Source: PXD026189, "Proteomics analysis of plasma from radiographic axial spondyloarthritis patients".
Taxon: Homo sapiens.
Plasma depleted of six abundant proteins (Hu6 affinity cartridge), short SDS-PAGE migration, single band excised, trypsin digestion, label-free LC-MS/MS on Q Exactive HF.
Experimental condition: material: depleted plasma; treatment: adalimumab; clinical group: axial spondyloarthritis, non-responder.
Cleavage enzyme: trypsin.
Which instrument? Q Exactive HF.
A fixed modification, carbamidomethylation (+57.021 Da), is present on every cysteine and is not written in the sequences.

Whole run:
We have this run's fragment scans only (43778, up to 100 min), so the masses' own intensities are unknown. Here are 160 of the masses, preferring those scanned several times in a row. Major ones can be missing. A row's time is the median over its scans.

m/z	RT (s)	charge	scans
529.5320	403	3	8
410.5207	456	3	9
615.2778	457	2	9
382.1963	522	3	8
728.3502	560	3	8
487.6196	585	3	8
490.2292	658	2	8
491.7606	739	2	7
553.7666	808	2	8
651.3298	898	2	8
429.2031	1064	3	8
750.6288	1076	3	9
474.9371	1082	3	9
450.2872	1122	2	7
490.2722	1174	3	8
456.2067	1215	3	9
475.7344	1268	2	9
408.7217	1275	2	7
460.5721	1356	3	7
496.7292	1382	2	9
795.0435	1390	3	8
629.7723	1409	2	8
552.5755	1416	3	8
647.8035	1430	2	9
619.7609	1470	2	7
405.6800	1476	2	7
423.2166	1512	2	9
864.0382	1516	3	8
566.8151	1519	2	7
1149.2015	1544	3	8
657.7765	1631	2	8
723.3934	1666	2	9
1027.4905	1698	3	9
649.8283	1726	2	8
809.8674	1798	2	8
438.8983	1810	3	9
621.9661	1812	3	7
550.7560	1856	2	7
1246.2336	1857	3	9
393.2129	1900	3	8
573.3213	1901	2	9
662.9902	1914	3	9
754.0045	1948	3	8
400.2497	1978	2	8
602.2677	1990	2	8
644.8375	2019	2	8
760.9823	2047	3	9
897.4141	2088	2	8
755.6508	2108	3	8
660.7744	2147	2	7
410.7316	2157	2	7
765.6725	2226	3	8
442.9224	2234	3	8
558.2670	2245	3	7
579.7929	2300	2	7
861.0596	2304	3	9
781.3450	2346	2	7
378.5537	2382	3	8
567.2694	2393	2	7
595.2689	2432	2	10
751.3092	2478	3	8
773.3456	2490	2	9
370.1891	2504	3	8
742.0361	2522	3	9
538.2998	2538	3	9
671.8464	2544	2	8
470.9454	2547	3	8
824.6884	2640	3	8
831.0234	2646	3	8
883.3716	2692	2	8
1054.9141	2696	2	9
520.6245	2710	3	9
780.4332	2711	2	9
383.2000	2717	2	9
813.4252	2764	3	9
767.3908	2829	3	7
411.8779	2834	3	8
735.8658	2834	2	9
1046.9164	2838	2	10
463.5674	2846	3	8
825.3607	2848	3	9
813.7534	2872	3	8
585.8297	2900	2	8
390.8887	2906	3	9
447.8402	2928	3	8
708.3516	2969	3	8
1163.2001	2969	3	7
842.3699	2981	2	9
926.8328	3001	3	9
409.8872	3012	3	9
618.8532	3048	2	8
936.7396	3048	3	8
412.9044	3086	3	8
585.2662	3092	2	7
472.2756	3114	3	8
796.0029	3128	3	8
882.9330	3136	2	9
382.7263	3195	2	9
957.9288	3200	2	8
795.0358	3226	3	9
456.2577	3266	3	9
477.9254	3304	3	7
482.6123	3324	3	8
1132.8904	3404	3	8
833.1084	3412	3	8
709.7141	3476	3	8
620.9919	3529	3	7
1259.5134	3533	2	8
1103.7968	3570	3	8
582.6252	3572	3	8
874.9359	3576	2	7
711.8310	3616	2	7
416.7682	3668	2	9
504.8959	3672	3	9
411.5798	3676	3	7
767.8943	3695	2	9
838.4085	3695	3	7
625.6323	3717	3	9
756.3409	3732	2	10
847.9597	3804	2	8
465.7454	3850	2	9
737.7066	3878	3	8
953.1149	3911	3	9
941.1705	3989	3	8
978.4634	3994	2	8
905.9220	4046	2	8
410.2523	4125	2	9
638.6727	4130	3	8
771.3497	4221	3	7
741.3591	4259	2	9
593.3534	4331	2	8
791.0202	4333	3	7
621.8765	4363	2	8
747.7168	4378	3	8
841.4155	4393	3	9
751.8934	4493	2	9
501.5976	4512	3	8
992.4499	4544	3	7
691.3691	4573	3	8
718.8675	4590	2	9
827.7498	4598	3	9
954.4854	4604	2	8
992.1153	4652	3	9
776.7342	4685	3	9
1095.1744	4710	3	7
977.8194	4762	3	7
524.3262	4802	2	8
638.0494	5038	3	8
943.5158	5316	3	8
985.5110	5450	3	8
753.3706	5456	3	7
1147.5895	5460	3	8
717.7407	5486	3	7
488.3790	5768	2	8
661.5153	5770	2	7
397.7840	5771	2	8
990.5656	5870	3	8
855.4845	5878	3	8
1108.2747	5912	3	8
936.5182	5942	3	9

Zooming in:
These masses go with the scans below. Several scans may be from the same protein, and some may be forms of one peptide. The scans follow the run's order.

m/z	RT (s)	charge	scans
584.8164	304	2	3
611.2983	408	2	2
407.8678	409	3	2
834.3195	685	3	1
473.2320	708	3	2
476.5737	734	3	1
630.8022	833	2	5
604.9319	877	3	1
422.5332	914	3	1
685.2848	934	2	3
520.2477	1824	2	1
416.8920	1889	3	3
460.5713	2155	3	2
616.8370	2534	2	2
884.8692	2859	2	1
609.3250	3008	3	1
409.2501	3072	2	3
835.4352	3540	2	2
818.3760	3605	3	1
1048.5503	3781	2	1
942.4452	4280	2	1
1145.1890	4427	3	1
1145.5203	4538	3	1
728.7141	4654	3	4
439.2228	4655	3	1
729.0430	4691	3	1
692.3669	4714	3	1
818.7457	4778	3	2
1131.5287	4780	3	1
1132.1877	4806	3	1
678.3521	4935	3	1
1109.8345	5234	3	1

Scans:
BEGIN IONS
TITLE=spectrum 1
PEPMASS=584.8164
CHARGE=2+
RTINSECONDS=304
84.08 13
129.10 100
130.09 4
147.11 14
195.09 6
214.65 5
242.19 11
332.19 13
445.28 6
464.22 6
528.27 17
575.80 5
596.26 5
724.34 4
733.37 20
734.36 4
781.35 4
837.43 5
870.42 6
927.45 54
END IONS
Top hit: LKGHCQLGQK
Estimated confidence: very strong, 99%
Protein: Complement component C6 (C6, P13671)
Fragment annotation:
- imm. K-NH3, 84.08
- y1-H2O, 129.10
- y1-NH3, 130.09
- y1, 147.11
- internal-GH, 195.09
- b2, 242.19
- y3, 332.19
- y4, 445.28
- y8²⁺, 464.22
- y9²⁺, 528.27
- precursor-H2O²⁺, 575.80
- y6, 733.37
- b7, 837.43
- y7, 870.42
- y8, 927.45

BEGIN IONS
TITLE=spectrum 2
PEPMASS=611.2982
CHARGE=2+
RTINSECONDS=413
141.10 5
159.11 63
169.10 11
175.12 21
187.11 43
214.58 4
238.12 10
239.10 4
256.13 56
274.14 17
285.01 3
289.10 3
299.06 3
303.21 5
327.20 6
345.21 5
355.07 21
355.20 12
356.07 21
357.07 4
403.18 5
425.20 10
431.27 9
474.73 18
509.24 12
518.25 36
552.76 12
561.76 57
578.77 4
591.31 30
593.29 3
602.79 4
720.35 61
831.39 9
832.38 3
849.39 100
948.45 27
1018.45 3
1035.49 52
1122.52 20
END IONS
Top hit: VSSVEECQKR
Estimated confidence: very strong, 99%
Protein: Plasma kallikrein (KLKB1, P03952)
Fragment annotation:
- a2, 159.11
- b2-H2O, 169.10
- y1, 175.12
- b2, 187.11
- b3-H2O, 256.13
- b3, 274.14
- internal-CQ, 289.10
- y2, 303.21
- b4-H2O, 355.20
- internal-SSVE, 403.18
- y6²⁺, 425.20
- y3, 431.27
- y7²⁺, 474.73
- y8-H2O²⁺, 509.24
- y8²⁺, 518.25
- y9-H2O²⁺, 552.76
- y9²⁺, 561.76
- y4, 591.31
- y5, 720.35
- y6, 849.39
- y7, 948.45
- y8, 1035.49
- y9, 1122.52

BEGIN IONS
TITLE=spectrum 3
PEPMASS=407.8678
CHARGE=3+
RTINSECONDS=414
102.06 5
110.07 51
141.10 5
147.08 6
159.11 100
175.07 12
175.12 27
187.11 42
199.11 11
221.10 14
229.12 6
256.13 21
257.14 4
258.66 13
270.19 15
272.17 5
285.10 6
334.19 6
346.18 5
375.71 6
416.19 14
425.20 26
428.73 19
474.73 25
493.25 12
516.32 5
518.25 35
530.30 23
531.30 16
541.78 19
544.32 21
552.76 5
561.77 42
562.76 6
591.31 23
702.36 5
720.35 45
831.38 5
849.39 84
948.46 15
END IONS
Same neutral mass as scan 2, in a different charge state and at about the same time. The peaks in common include that scan's y4, y5, y6, y6²⁺, y7, y7²⁺, y8²⁺ and y9²⁺.
Top hit: VSSVEECQKR
Estimated confidence: very strong, 99%
Protein: Plasma kallikrein (KLKB1, P03952)
Fragment annotation:
- imm. E, 102.06
- internal-SS-CO, 147.08
- a2, 159.11
- internal-SS, 175.07
- y1, 175.12
- b2, 187.11
- internal-VE, 229.12
- b3-H2O, 256.13
- y6-H2O²⁺, 416.19
- y6²⁺, 425.20
- y7²⁺, 474.73
- y8²⁺, 518.25
- y9-H2O²⁺, 552.76
- y9²⁺, 561.77
- y4, 591.31
- y5, 720.35
- y6-H2O, 831.38
- y6, 849.39
- y7, 948.46

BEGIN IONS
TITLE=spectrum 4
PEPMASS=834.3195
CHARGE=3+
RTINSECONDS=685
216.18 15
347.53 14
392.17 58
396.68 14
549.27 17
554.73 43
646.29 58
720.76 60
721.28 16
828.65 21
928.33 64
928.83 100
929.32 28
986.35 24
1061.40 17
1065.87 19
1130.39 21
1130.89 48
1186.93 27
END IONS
Top hit: KLECN[Deamidated]GENDCGDNSDERDCGR
Estimated confidence: strong, 90%
Protein: Complement component C6 (C6, P13671)
Fragment annotation:
- y3, 392.17
- y6²⁺, 396.68
- y9²⁺, 554.73
- b5, 646.29
- y12²⁺, 720.76
- precursor-NH3³⁺, 828.65
- y16²⁺, 928.33
- y16²⁺ isotope, 928.83
- b9, 1061.40
- y18²⁺, 1065.87
- y19²⁺, 1130.39
- y19²⁺ isotope, 1130.89
- y20²⁺, 1186.93

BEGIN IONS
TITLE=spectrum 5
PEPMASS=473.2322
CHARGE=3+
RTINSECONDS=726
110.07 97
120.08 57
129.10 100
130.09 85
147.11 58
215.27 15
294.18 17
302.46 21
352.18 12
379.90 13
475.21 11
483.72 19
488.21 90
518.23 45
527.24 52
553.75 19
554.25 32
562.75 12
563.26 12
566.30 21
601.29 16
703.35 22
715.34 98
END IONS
Top hit: RSEN[Deamidated]INHNSAFK
Estimated confidence: strong, 95%
Protein: Complement component C6 (C6, P13671)
Fragment annotation:
- imm. H, 110.07
- imm. F, 120.08
- y1-H2O, 129.10
- y1-NH3, 130.09
- y1, 147.11
- y2, 294.18
- y6²⁺, 352.18
- b8-NH3²⁺, 475.21
- b8²⁺, 483.72
- b4, 488.21
- b9-H2O²⁺, 518.23
- b9²⁺, 527.24
- b10-H2O²⁺, 553.75
- b10-NH3²⁺, 554.25
- b10²⁺, 562.75
- b10²⁺ isotope, 563.26
- y5, 566.30
- b5, 601.29
- y6, 703.35
- b6, 715.34

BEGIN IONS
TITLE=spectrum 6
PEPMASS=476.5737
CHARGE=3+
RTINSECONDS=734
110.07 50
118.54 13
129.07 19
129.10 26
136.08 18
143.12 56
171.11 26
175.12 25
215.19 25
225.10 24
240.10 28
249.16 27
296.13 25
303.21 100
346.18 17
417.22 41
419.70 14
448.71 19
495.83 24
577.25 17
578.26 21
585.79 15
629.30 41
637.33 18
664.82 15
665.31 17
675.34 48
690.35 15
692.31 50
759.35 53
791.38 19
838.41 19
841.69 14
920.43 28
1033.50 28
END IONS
Top hit: VASHLEVNCDKR
Estimated confidence: very strong, 99%
Protein: Platelet glycoprotein Ib alpha chain (GP1BA, P07359)
Fragment annotation:
- imm. H, 110.07
- a2, 143.12
- b2, 171.11
- y1, 175.12
- internal-SH, 225.10
- internal-ASH, 296.13
- y2, 303.21
- y4, 578.26
- y9²⁺, 585.79
- y10²⁺, 629.30
- b6, 637.33
- y11²⁺, 664.82
- y5, 692.31
- y6, 791.38
- y7, 920.43
- y8, 1033.50

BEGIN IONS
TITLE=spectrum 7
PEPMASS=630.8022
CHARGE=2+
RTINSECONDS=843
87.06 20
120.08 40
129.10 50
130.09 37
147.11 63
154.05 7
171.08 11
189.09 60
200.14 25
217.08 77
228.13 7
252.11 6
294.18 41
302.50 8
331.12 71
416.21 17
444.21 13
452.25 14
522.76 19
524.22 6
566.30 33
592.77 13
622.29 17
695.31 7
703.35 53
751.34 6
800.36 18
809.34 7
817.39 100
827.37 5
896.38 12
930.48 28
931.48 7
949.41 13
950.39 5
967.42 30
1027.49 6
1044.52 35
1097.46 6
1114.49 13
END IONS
Against scan 5, this peptide measures about 157.08 Da lighter. Shared peaks include scan 5's y1, y2, y5 and y6. Moved by the same mass: that scan's b4 to 331.12 (b3 here), b5 to 444.21 (b4 here).
Top hit: SENINHNSAFK
Estimated confidence: very strong, 99%
Protein: Complement component C6 (C6, P13671)
Fragment annotation:
- imm. N, 87.06
- imm. F, 120.08
- y1-H2O, 129.10
- y1-NH3, 130.09
- y1, 147.11
- a2, 189.09
- internal-NI-CO, 200.14
- b2, 217.08
- internal-NI, 228.13
- internal-NH, 252.11
- y2, 294.18
- b3, 331.12
- a4, 416.21
- b4, 444.21
- y4, 452.25
- y9²⁺, 522.76
- y5, 566.30
- precursor-NH3²⁺, 622.29
- b6, 695.31
- y6, 703.35
- y7-NH3, 800.36
- y7, 817.39
- b8, 896.38
- y8, 930.48
- b9-H2O, 949.41
- b9-NH3, 950.39
- b9, 967.42
- y9-NH3, 1027.49
- y9, 1044.52
- b10-NH3, 1097.46
- b10, 1114.49

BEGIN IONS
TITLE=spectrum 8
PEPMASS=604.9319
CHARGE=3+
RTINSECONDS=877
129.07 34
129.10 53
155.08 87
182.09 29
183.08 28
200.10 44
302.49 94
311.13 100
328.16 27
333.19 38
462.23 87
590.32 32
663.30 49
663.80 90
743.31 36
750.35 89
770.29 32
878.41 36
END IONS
Top hit: QAQCGQDFQCKETGR
Estimated confidence: very strong, 99%
Protein: Complement component C8 alpha chain (C8A, P07357)
Fragment annotation:
- b2-H2O, 182.09
- b2-NH3, 183.08
- b2, 200.10
- b3-NH3, 311.13
- b3, 328.16
- y3, 333.19
- y4, 462.23
- y5, 590.32
- y11²⁺, 663.30
- y12²⁺, 743.31
- y6, 750.35
- b7-H2O, 770.29
- y7, 878.41

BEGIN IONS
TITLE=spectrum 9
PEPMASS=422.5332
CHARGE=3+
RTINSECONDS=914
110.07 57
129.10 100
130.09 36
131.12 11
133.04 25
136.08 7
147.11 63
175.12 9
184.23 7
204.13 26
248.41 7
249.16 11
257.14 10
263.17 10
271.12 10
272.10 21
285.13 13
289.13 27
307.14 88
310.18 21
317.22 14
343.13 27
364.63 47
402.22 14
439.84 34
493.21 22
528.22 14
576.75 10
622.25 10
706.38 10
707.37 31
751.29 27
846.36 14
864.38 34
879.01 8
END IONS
Top hit: LCKIEEADCK
Estimated confidence: very strong, 99%
Protein: Complement component C6 (C6, P13671)
Fragment annotation:
- y1-H2O, 129.10
- y1-NH3, 130.09
- imm. C(cam), 133.04
- y1, 147.11
- y2-H2O, 289.13
- y2, 307.14
- b3, 402.22
- y4, 493.21
- y9²⁺, 576.75
- y5, 622.25
- y6, 751.29
- y7-H2O, 846.36
- y7, 864.38

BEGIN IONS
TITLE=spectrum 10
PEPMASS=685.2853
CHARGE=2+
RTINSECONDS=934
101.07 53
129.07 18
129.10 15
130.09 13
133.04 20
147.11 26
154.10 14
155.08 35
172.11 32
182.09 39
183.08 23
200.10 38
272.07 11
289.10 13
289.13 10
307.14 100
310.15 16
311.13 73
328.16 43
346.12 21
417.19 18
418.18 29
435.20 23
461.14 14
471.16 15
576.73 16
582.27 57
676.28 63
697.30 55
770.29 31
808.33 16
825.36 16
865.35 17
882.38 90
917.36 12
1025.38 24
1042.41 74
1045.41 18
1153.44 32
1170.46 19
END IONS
Against scan 8, this peptide measures about 443.22 Da lighter. Shared peaks include scan 8's b2 and b3. Moved by the same mass: scan 8's y6 to 307.14 (y2 here), y7 to 435.20 (y3 here).
Top hit: QAQCGQDFQCK
Estimated confidence: very strong, 99%
Protein: Complement component C8 alpha chain (C8A, P07357)
Fragment annotation:
- a1, 101.07
- y1-H2O, 129.10
- y1-NH3, 130.09
- imm. C(cam), 133.04
- y1, 147.11
- a2, 172.11
- b2-H2O, 182.09
- b2-NH3, 183.08
- b2, 200.10
- internal-QC, 289.10
- y2-H2O, 289.13
- y2, 307.14
- b3-H2O, 310.15
- b3-NH3, 311.13
- b3, 328.16
- internal-QCG, 346.12
- y3-H2O, 417.19
- y3-NH3, 418.18
- y3, 435.20
- internal-CGQD, 461.14
- b4-NH3, 471.16
- y9-H2O²⁺, 576.73
- y4, 582.27
- precursor-H2O²⁺, 676.28
- y5, 697.30
- b7-H2O, 770.29
- y6-NH3, 808.33
- y6, 825.36
- y7-NH3, 865.35
- y7, 882.38
- b8-H2O, 917.36
- y8-NH3, 1025.38
- y8, 1042.41
- b9-H2O, 1045.41
- y9-NH3, 1153.44
- y9, 1170.46

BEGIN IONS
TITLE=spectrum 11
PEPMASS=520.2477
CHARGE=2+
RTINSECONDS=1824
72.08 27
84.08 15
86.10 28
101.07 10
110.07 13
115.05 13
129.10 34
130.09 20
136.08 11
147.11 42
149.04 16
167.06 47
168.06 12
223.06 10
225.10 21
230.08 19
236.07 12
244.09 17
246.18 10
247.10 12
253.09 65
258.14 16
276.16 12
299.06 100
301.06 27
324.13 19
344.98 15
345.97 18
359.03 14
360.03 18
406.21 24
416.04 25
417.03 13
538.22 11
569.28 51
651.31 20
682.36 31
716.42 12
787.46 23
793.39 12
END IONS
Top hit: GGN[Deamidated]QLYCVK
Estimated confidence: strong, 95%
Protein: Complement component C6 (C6, P13671)
Fragment annotation:
- imm. V, 72.08
- imm. K-NH3, 84.08
- imm. L/I, 86.10
- imm. Q, 101.07
- b2, 115.05
- y1-H2O, 129.10
- y1-NH3, 130.09
- imm. Y, 136.08
- y1, 147.11
- b3, 230.08
- y2, 246.18
- y3, 406.21
- y4, 569.28
- y5, 682.36
- y6-NH3, 793.39

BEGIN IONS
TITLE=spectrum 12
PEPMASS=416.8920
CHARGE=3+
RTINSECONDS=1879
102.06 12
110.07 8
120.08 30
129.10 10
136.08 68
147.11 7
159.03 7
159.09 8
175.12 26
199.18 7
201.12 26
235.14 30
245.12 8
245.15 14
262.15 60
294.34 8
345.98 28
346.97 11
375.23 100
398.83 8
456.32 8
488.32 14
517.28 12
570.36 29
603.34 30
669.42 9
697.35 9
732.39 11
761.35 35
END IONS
Top hit: KAM[Oxidation]AVEDIISR
Estimated confidence: very strong, 99%
Protein: Complement component C8 alpha chain (C8A, P07357)
Fragment annotation:
- imm. E, 102.06
- y1, 175.12
- internal-IS, 201.12
- y2-NH3, 245.12
- y2, 262.15
- y3, 375.23
- y4, 488.32
- b5, 517.28
- y5, 603.34
- b7-CH4SO, 697.35
- y6, 732.39
- b7, 761.35

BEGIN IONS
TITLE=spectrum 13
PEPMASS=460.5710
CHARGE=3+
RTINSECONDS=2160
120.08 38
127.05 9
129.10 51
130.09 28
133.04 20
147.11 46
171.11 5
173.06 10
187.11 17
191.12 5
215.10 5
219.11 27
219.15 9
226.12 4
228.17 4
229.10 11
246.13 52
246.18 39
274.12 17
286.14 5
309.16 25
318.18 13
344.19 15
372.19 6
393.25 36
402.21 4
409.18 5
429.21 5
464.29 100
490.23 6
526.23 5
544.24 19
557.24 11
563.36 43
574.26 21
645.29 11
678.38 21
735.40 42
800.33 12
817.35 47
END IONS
Top hit: CLKDGAGDVAFVK
Estimated confidence: very strong, 99%
Protein: Serotransferrin (TF, P02787)
Fragment annotation:
- imm. F, 120.08
- y1-H2O, 129.10
- y1-NH3, 130.09
- a1, 133.04
- y1, 147.11
- internal-VA, 171.11
- internal-DG, 173.06
- internal-DV-CO, 187.11
- internal-AF-CO, 191.12
- internal-DV, 215.10
- internal-AF, 219.11
- y2-H2O, 228.17
- a2, 246.13
- y2, 246.18
- b2, 274.12
- internal-DVA, 286.14
- internal-VAF, 318.18
- internal-KDGA, 372.19
- y3, 393.25
- b3, 402.21
- b8²⁺, 409.18
- y4, 464.29
- b5-NH3, 557.24
- y5, 563.36
- b5, 574.26
- b6, 645.29
- y6, 678.38
- y7, 735.40
- b8-NH3, 800.33
- b8, 817.35

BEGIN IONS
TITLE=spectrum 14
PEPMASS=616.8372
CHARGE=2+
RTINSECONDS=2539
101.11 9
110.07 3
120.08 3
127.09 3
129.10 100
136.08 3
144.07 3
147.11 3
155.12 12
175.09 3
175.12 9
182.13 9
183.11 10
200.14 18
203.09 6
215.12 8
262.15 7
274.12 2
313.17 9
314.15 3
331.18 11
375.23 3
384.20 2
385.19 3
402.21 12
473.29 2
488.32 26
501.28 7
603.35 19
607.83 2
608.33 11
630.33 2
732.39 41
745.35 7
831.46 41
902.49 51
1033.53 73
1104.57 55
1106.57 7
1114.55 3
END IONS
Against scan 12, this peptide measures about 15.99 Da lighter. Shared peaks include that scan's y1, y2, y3, y4, y5 and y6. Moved by the same mass: scan 12's b5 to 501.28, b7 to 745.35.
Top hit: KAMAVEDIISR
Estimated confidence: very strong, 99%
Protein: Complement component C8 alpha chain (C8A, P07357)
Fragment annotation:
- a1, 101.11
- internal-AM-CO, 175.09
- y1, 175.12
- b2-H2O, 182.13
- b2-NH3, 183.11
- b2, 200.14
- internal-AM, 203.09
- y2, 262.15
- internal-AMA, 274.12
- b3-H2O, 313.17
- b3-NH3, 314.15
- b3, 331.18
- y3, 375.23
- b4-H2O, 384.20
- b4-NH3, 385.19
- b4, 402.21
- a5, 473.29
- y4, 488.32
- b5, 501.28
- y5, 603.35
- precursor-H2O²⁺, 607.83
- precursor-NH3²⁺, 608.33
- b6, 630.33
- y6, 732.39
- b7, 745.35
- y7, 831.46
- y8, 902.49
- y9, 1033.53
- y10, 1104.57

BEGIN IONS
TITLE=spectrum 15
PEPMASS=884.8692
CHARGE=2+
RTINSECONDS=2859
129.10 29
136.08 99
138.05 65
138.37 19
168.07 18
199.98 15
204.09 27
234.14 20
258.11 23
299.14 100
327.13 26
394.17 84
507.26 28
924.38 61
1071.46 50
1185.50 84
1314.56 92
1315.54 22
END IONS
Top hit: YYQENFCEQICSK
Estimated confidence: very strong, 99%
Protein: Complement component C6 (C6, P13671)
Fragment annotation:
- y1-H2O, 129.10
- imm. Y, 136.08
- y2, 234.14
- internal-QE, 258.11
- a2, 299.14
- b2, 327.13
- y3, 394.17
- y4, 507.26
- y7, 924.38
- y8, 1071.46
- y9, 1185.50

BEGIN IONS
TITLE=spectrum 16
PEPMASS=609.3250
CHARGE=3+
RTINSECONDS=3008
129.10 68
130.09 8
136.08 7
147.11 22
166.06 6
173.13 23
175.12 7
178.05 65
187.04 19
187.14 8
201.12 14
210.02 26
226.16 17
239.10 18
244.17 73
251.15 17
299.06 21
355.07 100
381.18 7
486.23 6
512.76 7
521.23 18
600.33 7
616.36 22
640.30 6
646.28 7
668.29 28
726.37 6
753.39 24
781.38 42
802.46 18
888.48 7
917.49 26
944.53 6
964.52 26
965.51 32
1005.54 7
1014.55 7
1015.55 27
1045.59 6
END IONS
Top hit: RFGCFLKDSVTGTLPK
Estimated confidence: very strong, 99%
Protein: Plasma kallikrein (KLKB1, P03952)
Fragment annotation:
- y1-H2O, 129.10
- y1-NH3, 130.09
- y1, 147.11
- y2-H2O, 226.16
- y2, 244.17
- b8²⁺, 512.76
- b4, 521.23
- y6, 616.36
- a5, 640.30
- b5, 668.29
- b13-H2O²⁺, 726.37
- y14-NH3²⁺, 753.39
- b6, 781.38
- y8, 802.46
- y9, 917.49
- y10, 1045.59

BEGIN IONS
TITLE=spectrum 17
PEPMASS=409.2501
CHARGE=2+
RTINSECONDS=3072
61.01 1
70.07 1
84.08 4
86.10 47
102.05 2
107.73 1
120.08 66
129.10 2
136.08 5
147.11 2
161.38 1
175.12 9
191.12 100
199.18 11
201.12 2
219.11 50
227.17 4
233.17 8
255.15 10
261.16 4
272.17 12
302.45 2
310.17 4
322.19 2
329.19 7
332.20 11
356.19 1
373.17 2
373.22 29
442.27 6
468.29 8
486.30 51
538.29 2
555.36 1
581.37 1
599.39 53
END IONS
Top hit: AFLLTPR
Estimated confidence: very strong, 99%
Protein: Apolipoprotein M (APOM, O95445)
Fragment annotation:
- imm. P, 70.07
- imm. L/I, 86.10
- imm. F, 120.08
- y1, 175.12
- a2, 191.12
- internal-LL-CO, 199.18
- b2, 219.11
- internal-LL, 227.17
- internal-FL-CO, 233.17
- y2-NH3, 255.15
- internal-FL, 261.16
- y2, 272.17
- b3, 332.20
- y3-NH3, 356.19
- y3, 373.22
- y4-H2O, 468.29
- y4, 486.30
- y5-H2O, 581.37
- y5, 599.39

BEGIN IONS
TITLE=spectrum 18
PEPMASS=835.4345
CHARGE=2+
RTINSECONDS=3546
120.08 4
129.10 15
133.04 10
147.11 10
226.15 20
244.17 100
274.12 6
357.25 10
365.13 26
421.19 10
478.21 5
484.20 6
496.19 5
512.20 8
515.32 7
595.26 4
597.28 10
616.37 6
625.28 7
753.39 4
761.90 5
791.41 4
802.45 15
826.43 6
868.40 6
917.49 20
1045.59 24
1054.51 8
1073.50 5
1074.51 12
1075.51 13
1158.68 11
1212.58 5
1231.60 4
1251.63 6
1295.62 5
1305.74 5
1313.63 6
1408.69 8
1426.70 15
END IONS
Relative to scan 16, the neutral mass is about 156.10 Da lighter. The peaks in common include that scan's y1, y2, y6, y9 and y10. Moved by the same mass: that scan's b4 to 365.13 (b3 here), b5 to 512.20 (b4 here), b6 to 625.28 (b5 here).
Top hit: FGCFLKDSVTGTLPK
Estimated confidence: very strong, 99%
Protein: Plasma kallikrein (KLKB1, P03952)
Fragment annotation:
- imm. F, 120.08
- y1-H2O, 129.10
- imm. C(cam), 133.04
- y1, 147.11
- y2-H2O, 226.15
- y2, 244.17
- y3, 357.25
- b3, 365.13
- internal-GCFL, 478.21
- a4, 484.20
- b4, 512.20
- y5, 515.32
- a5, 597.28
- y6, 616.37
- b5, 625.28
- y14²⁺, 761.90
- precursor-H2O²⁺, 826.43
- b7, 868.40
- y9, 917.49
- y10, 1045.59
- b9, 1054.51
- y11, 1158.68
- b11, 1212.58
- b12-H2O, 1295.62
- y12, 1305.74
- b12, 1313.63
- b13-H2O, 1408.69
- b13, 1426.70

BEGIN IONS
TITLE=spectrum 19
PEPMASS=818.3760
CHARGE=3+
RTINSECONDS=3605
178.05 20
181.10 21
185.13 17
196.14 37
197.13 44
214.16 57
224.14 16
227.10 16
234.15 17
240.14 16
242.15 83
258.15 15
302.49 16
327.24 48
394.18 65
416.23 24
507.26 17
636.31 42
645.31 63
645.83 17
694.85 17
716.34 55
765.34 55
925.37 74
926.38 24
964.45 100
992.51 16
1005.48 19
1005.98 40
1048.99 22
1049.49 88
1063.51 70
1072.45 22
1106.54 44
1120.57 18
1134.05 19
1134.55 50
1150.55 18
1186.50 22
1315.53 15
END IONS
Top hit: QIVVDKYYQENFCEQ[Deamidated]ICSK isolated at M+1
Estimated confidence: strong, 85%
Close rivals: another sequence or form, very weak, 15%
Protein: Complement component C6 (C6, P13671)
Fragment annotation:
- a2, 214.16
- b2-H2O, 224.14
- y2, 234.15
- b2, 242.15
- y3, 394.18
- y4, 507.26
- y5, 636.31
- y6, 765.34
- y7, 925.37
- b8-NH3, 992.51
- y8, 1072.45
- b9-NH3, 1120.57
- y9, 1186.50
- y10, 1315.53

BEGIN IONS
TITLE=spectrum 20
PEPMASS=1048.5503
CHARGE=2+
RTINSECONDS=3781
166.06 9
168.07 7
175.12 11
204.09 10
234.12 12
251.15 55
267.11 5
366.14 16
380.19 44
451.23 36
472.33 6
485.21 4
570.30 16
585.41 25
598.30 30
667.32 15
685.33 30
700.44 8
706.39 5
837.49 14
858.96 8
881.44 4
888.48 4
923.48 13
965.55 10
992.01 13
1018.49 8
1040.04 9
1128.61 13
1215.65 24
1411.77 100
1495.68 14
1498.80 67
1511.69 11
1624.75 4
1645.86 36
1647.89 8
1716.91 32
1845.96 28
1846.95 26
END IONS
Top hit: LHEAFSPVSYQHDLALLR
Estimated confidence: very strong, 99%
Protein: Coagulation factor XII (F12, P00748)
Fragment annotation:
- y1, 175.12
- b2, 251.15
- internal-HE, 267.11
- b3, 380.19
- b4, 451.23
- y4, 472.33
- internal-HEAF, 485.21
- a5, 570.30
- y5, 585.41
- b5, 598.30
- b6-H2O, 667.32
- b6, 685.33
- y6, 700.44
- y12²⁺, 706.39
- y7, 837.49
- y15²⁺, 858.96
- b8, 881.44
- y16²⁺, 923.48
- y8, 965.55
- y17²⁺, 992.01
- precursor-NH3²⁺, 1040.04
- y9, 1128.61
- y10, 1215.65
- y12, 1411.77
- y13, 1498.80
- b13, 1511.69
- y14, 1645.86
- y15, 1716.91
- y16, 1845.96

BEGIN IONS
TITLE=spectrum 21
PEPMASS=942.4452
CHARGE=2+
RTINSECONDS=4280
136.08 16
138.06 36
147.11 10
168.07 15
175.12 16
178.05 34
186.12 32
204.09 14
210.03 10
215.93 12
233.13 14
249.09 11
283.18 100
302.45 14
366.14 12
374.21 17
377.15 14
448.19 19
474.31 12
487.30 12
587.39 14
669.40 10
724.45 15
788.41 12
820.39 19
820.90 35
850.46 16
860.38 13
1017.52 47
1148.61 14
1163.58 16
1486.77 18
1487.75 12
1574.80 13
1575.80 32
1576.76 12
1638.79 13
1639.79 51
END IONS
Top hit: no confident match

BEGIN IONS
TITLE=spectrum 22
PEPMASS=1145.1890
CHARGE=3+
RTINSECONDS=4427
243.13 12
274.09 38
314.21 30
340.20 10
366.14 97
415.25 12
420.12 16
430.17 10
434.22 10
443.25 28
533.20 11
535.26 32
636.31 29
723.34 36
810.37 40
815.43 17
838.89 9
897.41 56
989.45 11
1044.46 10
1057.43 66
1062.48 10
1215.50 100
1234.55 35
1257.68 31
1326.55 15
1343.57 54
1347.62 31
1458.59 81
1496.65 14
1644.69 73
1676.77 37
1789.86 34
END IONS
Top hit: SLLQ[Deamidated]PNKFGGTICSGDIWDQASCSSSTTCVR
Estimated confidence: moderate, 80%
Close rivals: SLLQPN[Deamidated]KFGGTICSGDIWDQASCSSSTTCVR, very weak, 15%
Protein: Complement component C8 alpha chain (C8A, P07357)
Fragment annotation under the best match:
- internal-LQ[Deamidated], 243.13
- b3, 314.21
- internal-PNK, 340.20
- a4, 415.25
- internal-CSGD, 420.12
- internal-WDQ, 430.17
- y3, 434.22
- b4, 443.25
- y4, 535.26
- y5, 636.31
- y6, 723.34
- y7, 810.37
- b16²⁺, 838.89
- y8, 897.41
- y9, 1057.43
- y11, 1215.50
- b12, 1257.68
- y24²⁺, 1326.55
- y12, 1343.57
- y13, 1458.59
- y14, 1644.69
- b16, 1676.77
- b17, 1789.86

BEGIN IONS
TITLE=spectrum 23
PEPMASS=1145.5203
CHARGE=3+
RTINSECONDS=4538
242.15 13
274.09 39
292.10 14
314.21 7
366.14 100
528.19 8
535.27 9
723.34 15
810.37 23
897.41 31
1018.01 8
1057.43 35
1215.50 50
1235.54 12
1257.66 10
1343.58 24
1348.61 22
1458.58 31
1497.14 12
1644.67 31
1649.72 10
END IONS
Top hit: SLLQPN[Deamidated]KFGGTICSGDIWDQASCSSSTTCVR isolated at M+1
Estimated confidence: moderate, 70%
Close rivals: SLLQ[Deamidated]PNKFGGTICSGDIWDQASCSSSTTCVR isolated at M+1, very weak, 15%
Protein: Complement component C8 alpha chain (C8A, P07357)
Fragment annotation under the best match:
- internal-LQ, 242.15
- b3, 314.21
- y4, 535.27
- y6, 723.34
- y7, 810.37
- y8, 897.41
- y9, 1057.43
- y11, 1215.50
- b12, 1257.66
- y12, 1343.58
- y13, 1458.58
- y14, 1644.67

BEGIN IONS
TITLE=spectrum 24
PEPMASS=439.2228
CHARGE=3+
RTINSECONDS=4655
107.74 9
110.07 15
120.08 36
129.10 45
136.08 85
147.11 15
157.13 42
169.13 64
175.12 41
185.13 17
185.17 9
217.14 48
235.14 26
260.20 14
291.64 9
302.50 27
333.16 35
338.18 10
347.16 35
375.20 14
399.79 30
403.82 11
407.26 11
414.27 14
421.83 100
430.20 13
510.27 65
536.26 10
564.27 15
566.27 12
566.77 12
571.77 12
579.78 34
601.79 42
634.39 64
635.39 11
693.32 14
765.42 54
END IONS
Top hit: LALDLEIATYR, carrying a calcium ion in place of two protons (+37.947 Da) at an undetermined site
Estimated confidence: strong, 85%
Close rivals: another sequence or form, very weak, 15%
Protein: Keratin, type II cytoskeletal 1 (KRT1, P04264) (or a close relative), a common contaminant
Fragment annotation:
- imm. Y, 136.08
- a2, 157.13
- y1, 175.12
- b2, 185.13
- y2, 338.18
- y4, 510.27
- b5, 564.27
- y9²⁺, 566.27
- y9²⁺ isotope, 566.77
- y10²⁺, 601.79
- b6, 693.32

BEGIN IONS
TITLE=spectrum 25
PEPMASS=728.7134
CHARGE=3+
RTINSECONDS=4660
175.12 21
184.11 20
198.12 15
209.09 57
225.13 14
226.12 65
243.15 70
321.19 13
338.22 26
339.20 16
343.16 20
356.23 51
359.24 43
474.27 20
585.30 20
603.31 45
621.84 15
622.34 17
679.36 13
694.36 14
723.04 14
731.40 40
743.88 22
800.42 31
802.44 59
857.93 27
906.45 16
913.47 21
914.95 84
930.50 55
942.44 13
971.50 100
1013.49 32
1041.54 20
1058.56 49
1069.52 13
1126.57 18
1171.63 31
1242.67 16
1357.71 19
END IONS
Top hit: NKLNDLEDALQQAKEDLAR
Estimated confidence: very strong, 99%
Protein: Keratin, type II cytoskeletal 1 (KRT1, P04264) (or a close relative), a common contaminant
Fragment annotation:
- y1, 175.12
- b2-H2O, 225.13
- b2-NH3, 226.12
- b2, 243.15
- b3-H2O, 338.22
- b3-NH3, 339.20
- internal-LND, 343.16
- b3, 356.23
- y3, 359.24
- y4, 474.27
- b5, 585.30
- y5, 603.31
- y11²⁺, 621.84
- y11²⁺ isotope, 622.34
- y12²⁺, 679.36
- precursor-NH3³⁺, 723.04
- y6, 731.40
- y13²⁺, 743.88
- y14²⁺, 800.42
- y7, 802.44
- y15²⁺, 857.93
- y16-NH3²⁺, 906.45
- y8-NH3, 913.47
- y16²⁺, 914.95
- y8, 930.50
- y17²⁺, 971.50
- b9, 1013.49
- y9-NH3, 1041.54
- y9, 1058.56
- b10, 1126.57
- y10, 1171.63
- y11, 1242.67
- y12, 1357.71

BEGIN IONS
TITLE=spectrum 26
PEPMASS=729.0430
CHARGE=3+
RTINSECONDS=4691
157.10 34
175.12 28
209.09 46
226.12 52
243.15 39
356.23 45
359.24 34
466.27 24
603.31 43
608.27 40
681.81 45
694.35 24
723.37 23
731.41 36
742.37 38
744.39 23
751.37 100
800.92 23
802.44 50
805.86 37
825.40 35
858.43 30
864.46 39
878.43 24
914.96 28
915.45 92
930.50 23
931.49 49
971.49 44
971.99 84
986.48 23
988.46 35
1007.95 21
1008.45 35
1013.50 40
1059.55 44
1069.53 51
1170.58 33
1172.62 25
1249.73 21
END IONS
Relative to scan 25, the neutral mass is about 0.99 Da heavier. Shared peaks include that scan's b3, b9, y1, y3, y5, y6, y7 and y8. Shifted by that mass, divided by the ion's charge: scan 25's y9 to 1059.55, y10 to 1172.62, y14²⁺ to 800.92, y15²⁺ to 858.43, y16²⁺ to 915.45.
Top hit: NKLNDLEDALQ[Deamidated]QAKEDLAR
Estimated confidence: weak, 60%
Close rivals: NKLNDLEDALQQ[Deamidated]AKEDLAR, very weak, 35%
Protein: Keratin, type II cytoskeletal 1 (KRT1, P04264) (or a close relative), a common contaminant
Fragment annotation under the best match:
- y1, 175.12
- b2-NH3, 226.12
- b2, 243.15
- b3, 356.23
- y3, 359.24
- y5, 603.31
- precursor-NH3³⁺, 723.37
- y6, 731.41
- y14²⁺, 800.92
- y7, 802.44
- y15²⁺, 858.43
- y16²⁺, 915.45
- y8, 930.50
- y17²⁺, 971.99
- b9, 1013.50
- y9, 1059.55
- y10, 1172.62

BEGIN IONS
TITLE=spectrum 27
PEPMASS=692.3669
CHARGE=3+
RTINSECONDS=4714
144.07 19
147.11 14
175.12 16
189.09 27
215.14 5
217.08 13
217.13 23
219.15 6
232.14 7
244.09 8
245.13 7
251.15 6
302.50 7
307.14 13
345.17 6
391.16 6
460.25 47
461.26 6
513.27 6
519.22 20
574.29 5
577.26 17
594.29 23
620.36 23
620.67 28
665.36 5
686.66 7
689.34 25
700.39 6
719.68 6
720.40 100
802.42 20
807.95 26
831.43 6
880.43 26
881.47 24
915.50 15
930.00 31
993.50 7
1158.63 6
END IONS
Top hit: DTPFSQ[Deamidated]IKEIIIHQNYK
Estimated confidence: moderate, 70%
Close rivals: another sequence or form, very weak, 30%
Protein: Plasma kallikrein (KLKB1, P03952), if the peptide is right
Fragment annotation:
- y1, 147.11
- a2, 189.09
- b2, 217.08
- y5²⁺, 345.17
- internal-PFSQ[Deamidated]I, 574.29
- y5, 689.34
- y6, 802.42
- y13²⁺, 807.95
- y14²⁺, 881.47
- y7, 915.50
- y15²⁺, 930.00

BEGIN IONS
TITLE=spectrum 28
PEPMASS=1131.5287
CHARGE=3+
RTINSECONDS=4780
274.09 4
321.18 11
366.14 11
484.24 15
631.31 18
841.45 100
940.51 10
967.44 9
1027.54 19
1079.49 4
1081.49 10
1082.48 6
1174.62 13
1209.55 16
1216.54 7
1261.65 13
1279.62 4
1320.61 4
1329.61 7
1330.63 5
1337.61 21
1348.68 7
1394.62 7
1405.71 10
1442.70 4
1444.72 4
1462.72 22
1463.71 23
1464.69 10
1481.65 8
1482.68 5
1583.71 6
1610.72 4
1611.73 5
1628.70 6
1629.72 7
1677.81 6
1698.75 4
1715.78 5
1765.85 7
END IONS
Top hit: DLTSLGHNENQQGSFSSQGGSSFSVPIFYSSK
Estimated confidence: very strong, 99%
Protein: Complement component C6 (C6, P13671)
Fragment annotation:
- y3, 321.18
- y4, 484.24
- y5, 631.31
- y7, 841.45
- y8, 940.51
- b9, 967.44
- y9, 1027.54
- b10, 1081.49
- y10, 1174.62
- b11, 1209.55
- y11, 1261.65
- b12, 1337.61
- y12, 1348.68
- b13, 1394.62
- y13, 1405.71
- y14-H2O, 1444.72
- y14, 1462.72
- b14, 1481.65
- b15-H2O, 1610.72
- y16, 1677.81
- b16-NH3, 1698.75
- b16, 1715.78

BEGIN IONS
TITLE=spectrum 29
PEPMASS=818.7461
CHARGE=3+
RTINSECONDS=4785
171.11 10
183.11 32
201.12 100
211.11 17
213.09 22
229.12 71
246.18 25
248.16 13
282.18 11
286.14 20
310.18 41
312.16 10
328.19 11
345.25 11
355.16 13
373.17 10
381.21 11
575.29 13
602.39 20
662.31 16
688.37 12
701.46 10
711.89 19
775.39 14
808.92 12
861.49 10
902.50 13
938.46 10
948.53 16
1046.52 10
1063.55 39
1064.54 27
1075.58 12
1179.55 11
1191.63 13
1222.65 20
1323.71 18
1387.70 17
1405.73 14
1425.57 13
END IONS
Top hit: EVVADSVWVDVKDSCM[Oxidation]GTLVVK isolated at M+2
Estimated confidence: weak, 50%
Close rivals: EVVADSVW[Oxidation]VDVKDSCMGTLVVK isolated at M+2, very weak, 5%; another sequence or form, weak, 45%
Protein: Complement C3 (C3, Q2UVX4, Bos taurus), a common contaminant, if the peptide is right
Fragment annotation under the best match:
- a2, 201.12
- b2-H2O, 211.11
- b2, 229.12
- y2, 246.18
- internal-VAD, 286.14
- b3-H2O, 310.18
- b3, 328.19
- y3, 345.25
- internal-VADS, 373.17
- b4-H2O, 381.21
- y14-NH3²⁺, 775.39

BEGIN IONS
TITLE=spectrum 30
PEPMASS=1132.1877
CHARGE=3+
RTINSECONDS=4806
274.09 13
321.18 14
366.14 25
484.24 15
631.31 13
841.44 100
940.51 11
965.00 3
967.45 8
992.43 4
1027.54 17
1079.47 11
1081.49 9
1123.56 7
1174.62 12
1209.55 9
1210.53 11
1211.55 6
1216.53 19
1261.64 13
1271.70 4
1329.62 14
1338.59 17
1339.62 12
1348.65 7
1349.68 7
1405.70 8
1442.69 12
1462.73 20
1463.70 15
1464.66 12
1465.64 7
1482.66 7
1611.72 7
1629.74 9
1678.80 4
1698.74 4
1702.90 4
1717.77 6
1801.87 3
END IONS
Top hit: DLTSLGHNENQ[Deamidated]QGSFSSQGGSSFSVPIFYSSK isolated at M+1
Estimated confidence: moderate, 75%
Close rivals: DLTSLGHNENQ[Deamidated]QGSFSSQ[Deamidated]GGSSFSVPIFYSSK, very weak, 5%; DLTSLGHNENQQ[Deamidated]GSFSSQ[Deamidated]GGSSFSVPIFYSSK, very weak, 5%
Protein: Complement component C6 (C6, P13671)
Fragment annotation under the best match:
- y3, 321.18
- y4, 484.24
- y5, 631.31
- y7, 841.44
- y8, 940.51
- b9, 967.45
- y9, 1027.54
- b10, 1081.49
- y10, 1174.62
- b11, 1210.53
- y11, 1261.64
- b12, 1338.59
- y13, 1405.70
- y14, 1462.73
- b14, 1482.66
- b15-H2O, 1611.72
- b16-H2O, 1698.74

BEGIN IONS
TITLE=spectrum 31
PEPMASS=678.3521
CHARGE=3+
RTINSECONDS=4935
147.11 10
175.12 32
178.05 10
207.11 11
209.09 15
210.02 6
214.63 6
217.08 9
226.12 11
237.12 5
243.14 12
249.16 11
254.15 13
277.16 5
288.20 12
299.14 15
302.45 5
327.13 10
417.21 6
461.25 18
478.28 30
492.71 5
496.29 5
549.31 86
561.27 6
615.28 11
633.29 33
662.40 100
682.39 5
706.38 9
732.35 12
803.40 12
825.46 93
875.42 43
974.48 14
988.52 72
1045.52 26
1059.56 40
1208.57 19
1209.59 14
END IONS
Top hit: NKPGVYTDVAYYLAW[Trp->Kynurenin]IR
Estimated confidence: strong, 90%
Protein: Coagulation factor XII (F12, P00748)
Fragment annotation:
- y1, 175.12
- internal-TD, 217.08
- b2-NH3, 226.12
- b2, 243.14
- internal-YL-CO, 249.16
- internal-PGV, 254.15
- internal-YL, 277.16
- y2, 288.20
- internal-YY-CO, 299.14
- internal-YY, 327.13
- internal-PGVY, 417.21
- y3-NH3, 461.25
- y3, 478.28
- b5, 496.29
- y4, 549.31
- internal-PGVYTD, 633.29
- y5, 662.40
- y6, 825.46
- b8, 875.42
- b9, 974.48
- y7, 988.52
- b10, 1045.52
- y8, 1059.56

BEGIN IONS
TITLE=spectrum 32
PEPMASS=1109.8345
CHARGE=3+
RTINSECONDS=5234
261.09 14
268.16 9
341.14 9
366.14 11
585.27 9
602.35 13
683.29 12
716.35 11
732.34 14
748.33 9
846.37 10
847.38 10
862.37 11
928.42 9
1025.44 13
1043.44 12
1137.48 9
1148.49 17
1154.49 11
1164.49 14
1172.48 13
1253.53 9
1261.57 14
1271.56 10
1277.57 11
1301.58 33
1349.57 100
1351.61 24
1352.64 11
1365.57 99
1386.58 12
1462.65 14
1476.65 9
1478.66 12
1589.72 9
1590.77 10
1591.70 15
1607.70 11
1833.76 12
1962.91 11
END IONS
Top hit: KDDIMLDEGMLQSLMELPDQYNYGM[Oxidation]YAK
Estimated confidence: strong, 90%
Protein: Complement component C8 alpha chain (C8A, P07357)
Fragment annotation:
- internal-ME, 261.09
- b3-H2O, 341.14
- y5, 585.27
- y11²⁺, 683.29
- b6, 716.35
- y6, 748.33
- y7, 862.37
- y8, 1025.44
- b10, 1148.49
- b11, 1261.57
- y11-CH4SO, 1301.58
- y11, 1365.57
- b13, 1476.65
- y12, 1478.66
- y27-NH3²⁺, 1591.70
- y13, 1607.70
- b17, 1962.91

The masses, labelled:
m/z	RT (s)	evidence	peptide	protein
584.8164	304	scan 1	LKGHCQLGQK	C6
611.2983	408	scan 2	VSSVEECQKR	KLKB1
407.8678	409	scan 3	VSSVEECQKR	KLKB1
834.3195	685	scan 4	KLECN[Deamidated]GENDCGDNSDERDCGR	C6
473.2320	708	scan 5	RSEN[Deamidated]INHNSAFK	C6
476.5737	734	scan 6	VASHLEVNCDKR	GP1BA
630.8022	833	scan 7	SENINHNSAFK	C6
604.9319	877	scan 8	QAQCGQDFQCKETGR	C8A
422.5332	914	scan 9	LCKIEEADCK	C6
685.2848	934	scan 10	QAQCGQDFQCK	C8A
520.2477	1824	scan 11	GGN[Deamidated]QLYCVK	C6
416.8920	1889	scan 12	KAM[Oxidation]AVEDIISR	C8A
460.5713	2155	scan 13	CLKDGAGDVAFVK	TF
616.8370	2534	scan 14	KAMAVEDIISR	C8A
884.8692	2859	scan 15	YYQENFCEQICSK	C6
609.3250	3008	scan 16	RFGCFLKDSVTGTLPK	KLKB1
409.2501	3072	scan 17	AFLLTPR	APOM
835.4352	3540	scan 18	FGCFLKDSVTGTLPK	KLKB1
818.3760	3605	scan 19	QIVVDKYYQENFCEQ[Deamidated]ICSK isolated at M+1	C6
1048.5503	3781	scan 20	LHEAFSPVSYQHDLALLR	F12
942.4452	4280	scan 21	unlabelled	-
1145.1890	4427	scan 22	SLLQ[Deamidated]PNKFGGTICSGDIWDQASCSSSTTCVR (site uncertain)	C8A
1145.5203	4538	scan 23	SLLQPN[Deamidated]KFGGTICSGDIWDQASCSSSTTCVR isolated at M+1 (uncertain)	C8A
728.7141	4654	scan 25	NKLNDLEDALQQAKEDLAR	KRT1 (or a close relative), a contaminant
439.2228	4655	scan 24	LALDLEIATYR with a calcium ion in place of two protons (+37.947 Da) (unlocalised)	KRT1 (or a close relative), a contaminant
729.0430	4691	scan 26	NKLNDLEDALQ[Deamidated]QAKEDLAR (site uncertain)	KRT1 (or a close relative), a contaminant
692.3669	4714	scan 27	DTPFSQ[Deamidated]IKEIIIHQNYK (uncertain)	KLKB1, if the peptide is right
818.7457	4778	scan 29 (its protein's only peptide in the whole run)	EVVADSVWVDVKDSCM[Oxidation]GTLVVK isolated at M+2 (uncertain)	C3 of Bos taurus, a contaminant, if the peptide is right (rests on one peptide)
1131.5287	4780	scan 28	DLTSLGHNENQQGSFSSQGGSSFSVPIFYSSK	C6
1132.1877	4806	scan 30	DLTSLGHNENQ[Deamidated]QGSFSSQGGSSFSVPIFYSSK isolated at M+1 (modification uncertain)	C6
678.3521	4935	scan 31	NKPGVYTDVAYYLAW[Trp->Kynurenin]IR	F12
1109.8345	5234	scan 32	KDDIMLDEGMLQSLMELPDQYNYGM[Oxidation]YAK	C8A

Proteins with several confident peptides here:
- Scans 1, 4, 5, 7, 9, 11, 15, 19, 28 and 30: 9 peptides of Complement component C6 (C6, P13671). These scans cover residues 49-67, 132-141, 155-175, 257-300, 769-778 and 891-899 of its 934 residues.
- Scans 2, 3, 16 and 18: 3 peptides of Plasma kallikrein (KLKB1, P03952). These scans cover residues 74-89 and 131-140 of its 638 residues. Scan 27 may belong here too.
- Scans 8, 10, 12, 14, 22, 23 and 32: 5 peptides of Complement component C8 alpha chain (C8A, P07357). These scans cover residues 62-107, 305-332 and 412-422 of its 584 residues.
- Scans 20 and 31: 2 peptides of Coagulation factor XII (F12, P00748). These scans cover residues 449-466 and 594-610 of its 615 residues.
- Scans 24, 25 and 26: 2 peptides of Keratin, type II cytoskeletal 1 (KRT1, P04264), a common contaminant. These scans cover residues 442-460 and 473-483 of its 644 residues. 1 of the peptides could also come from a close relative.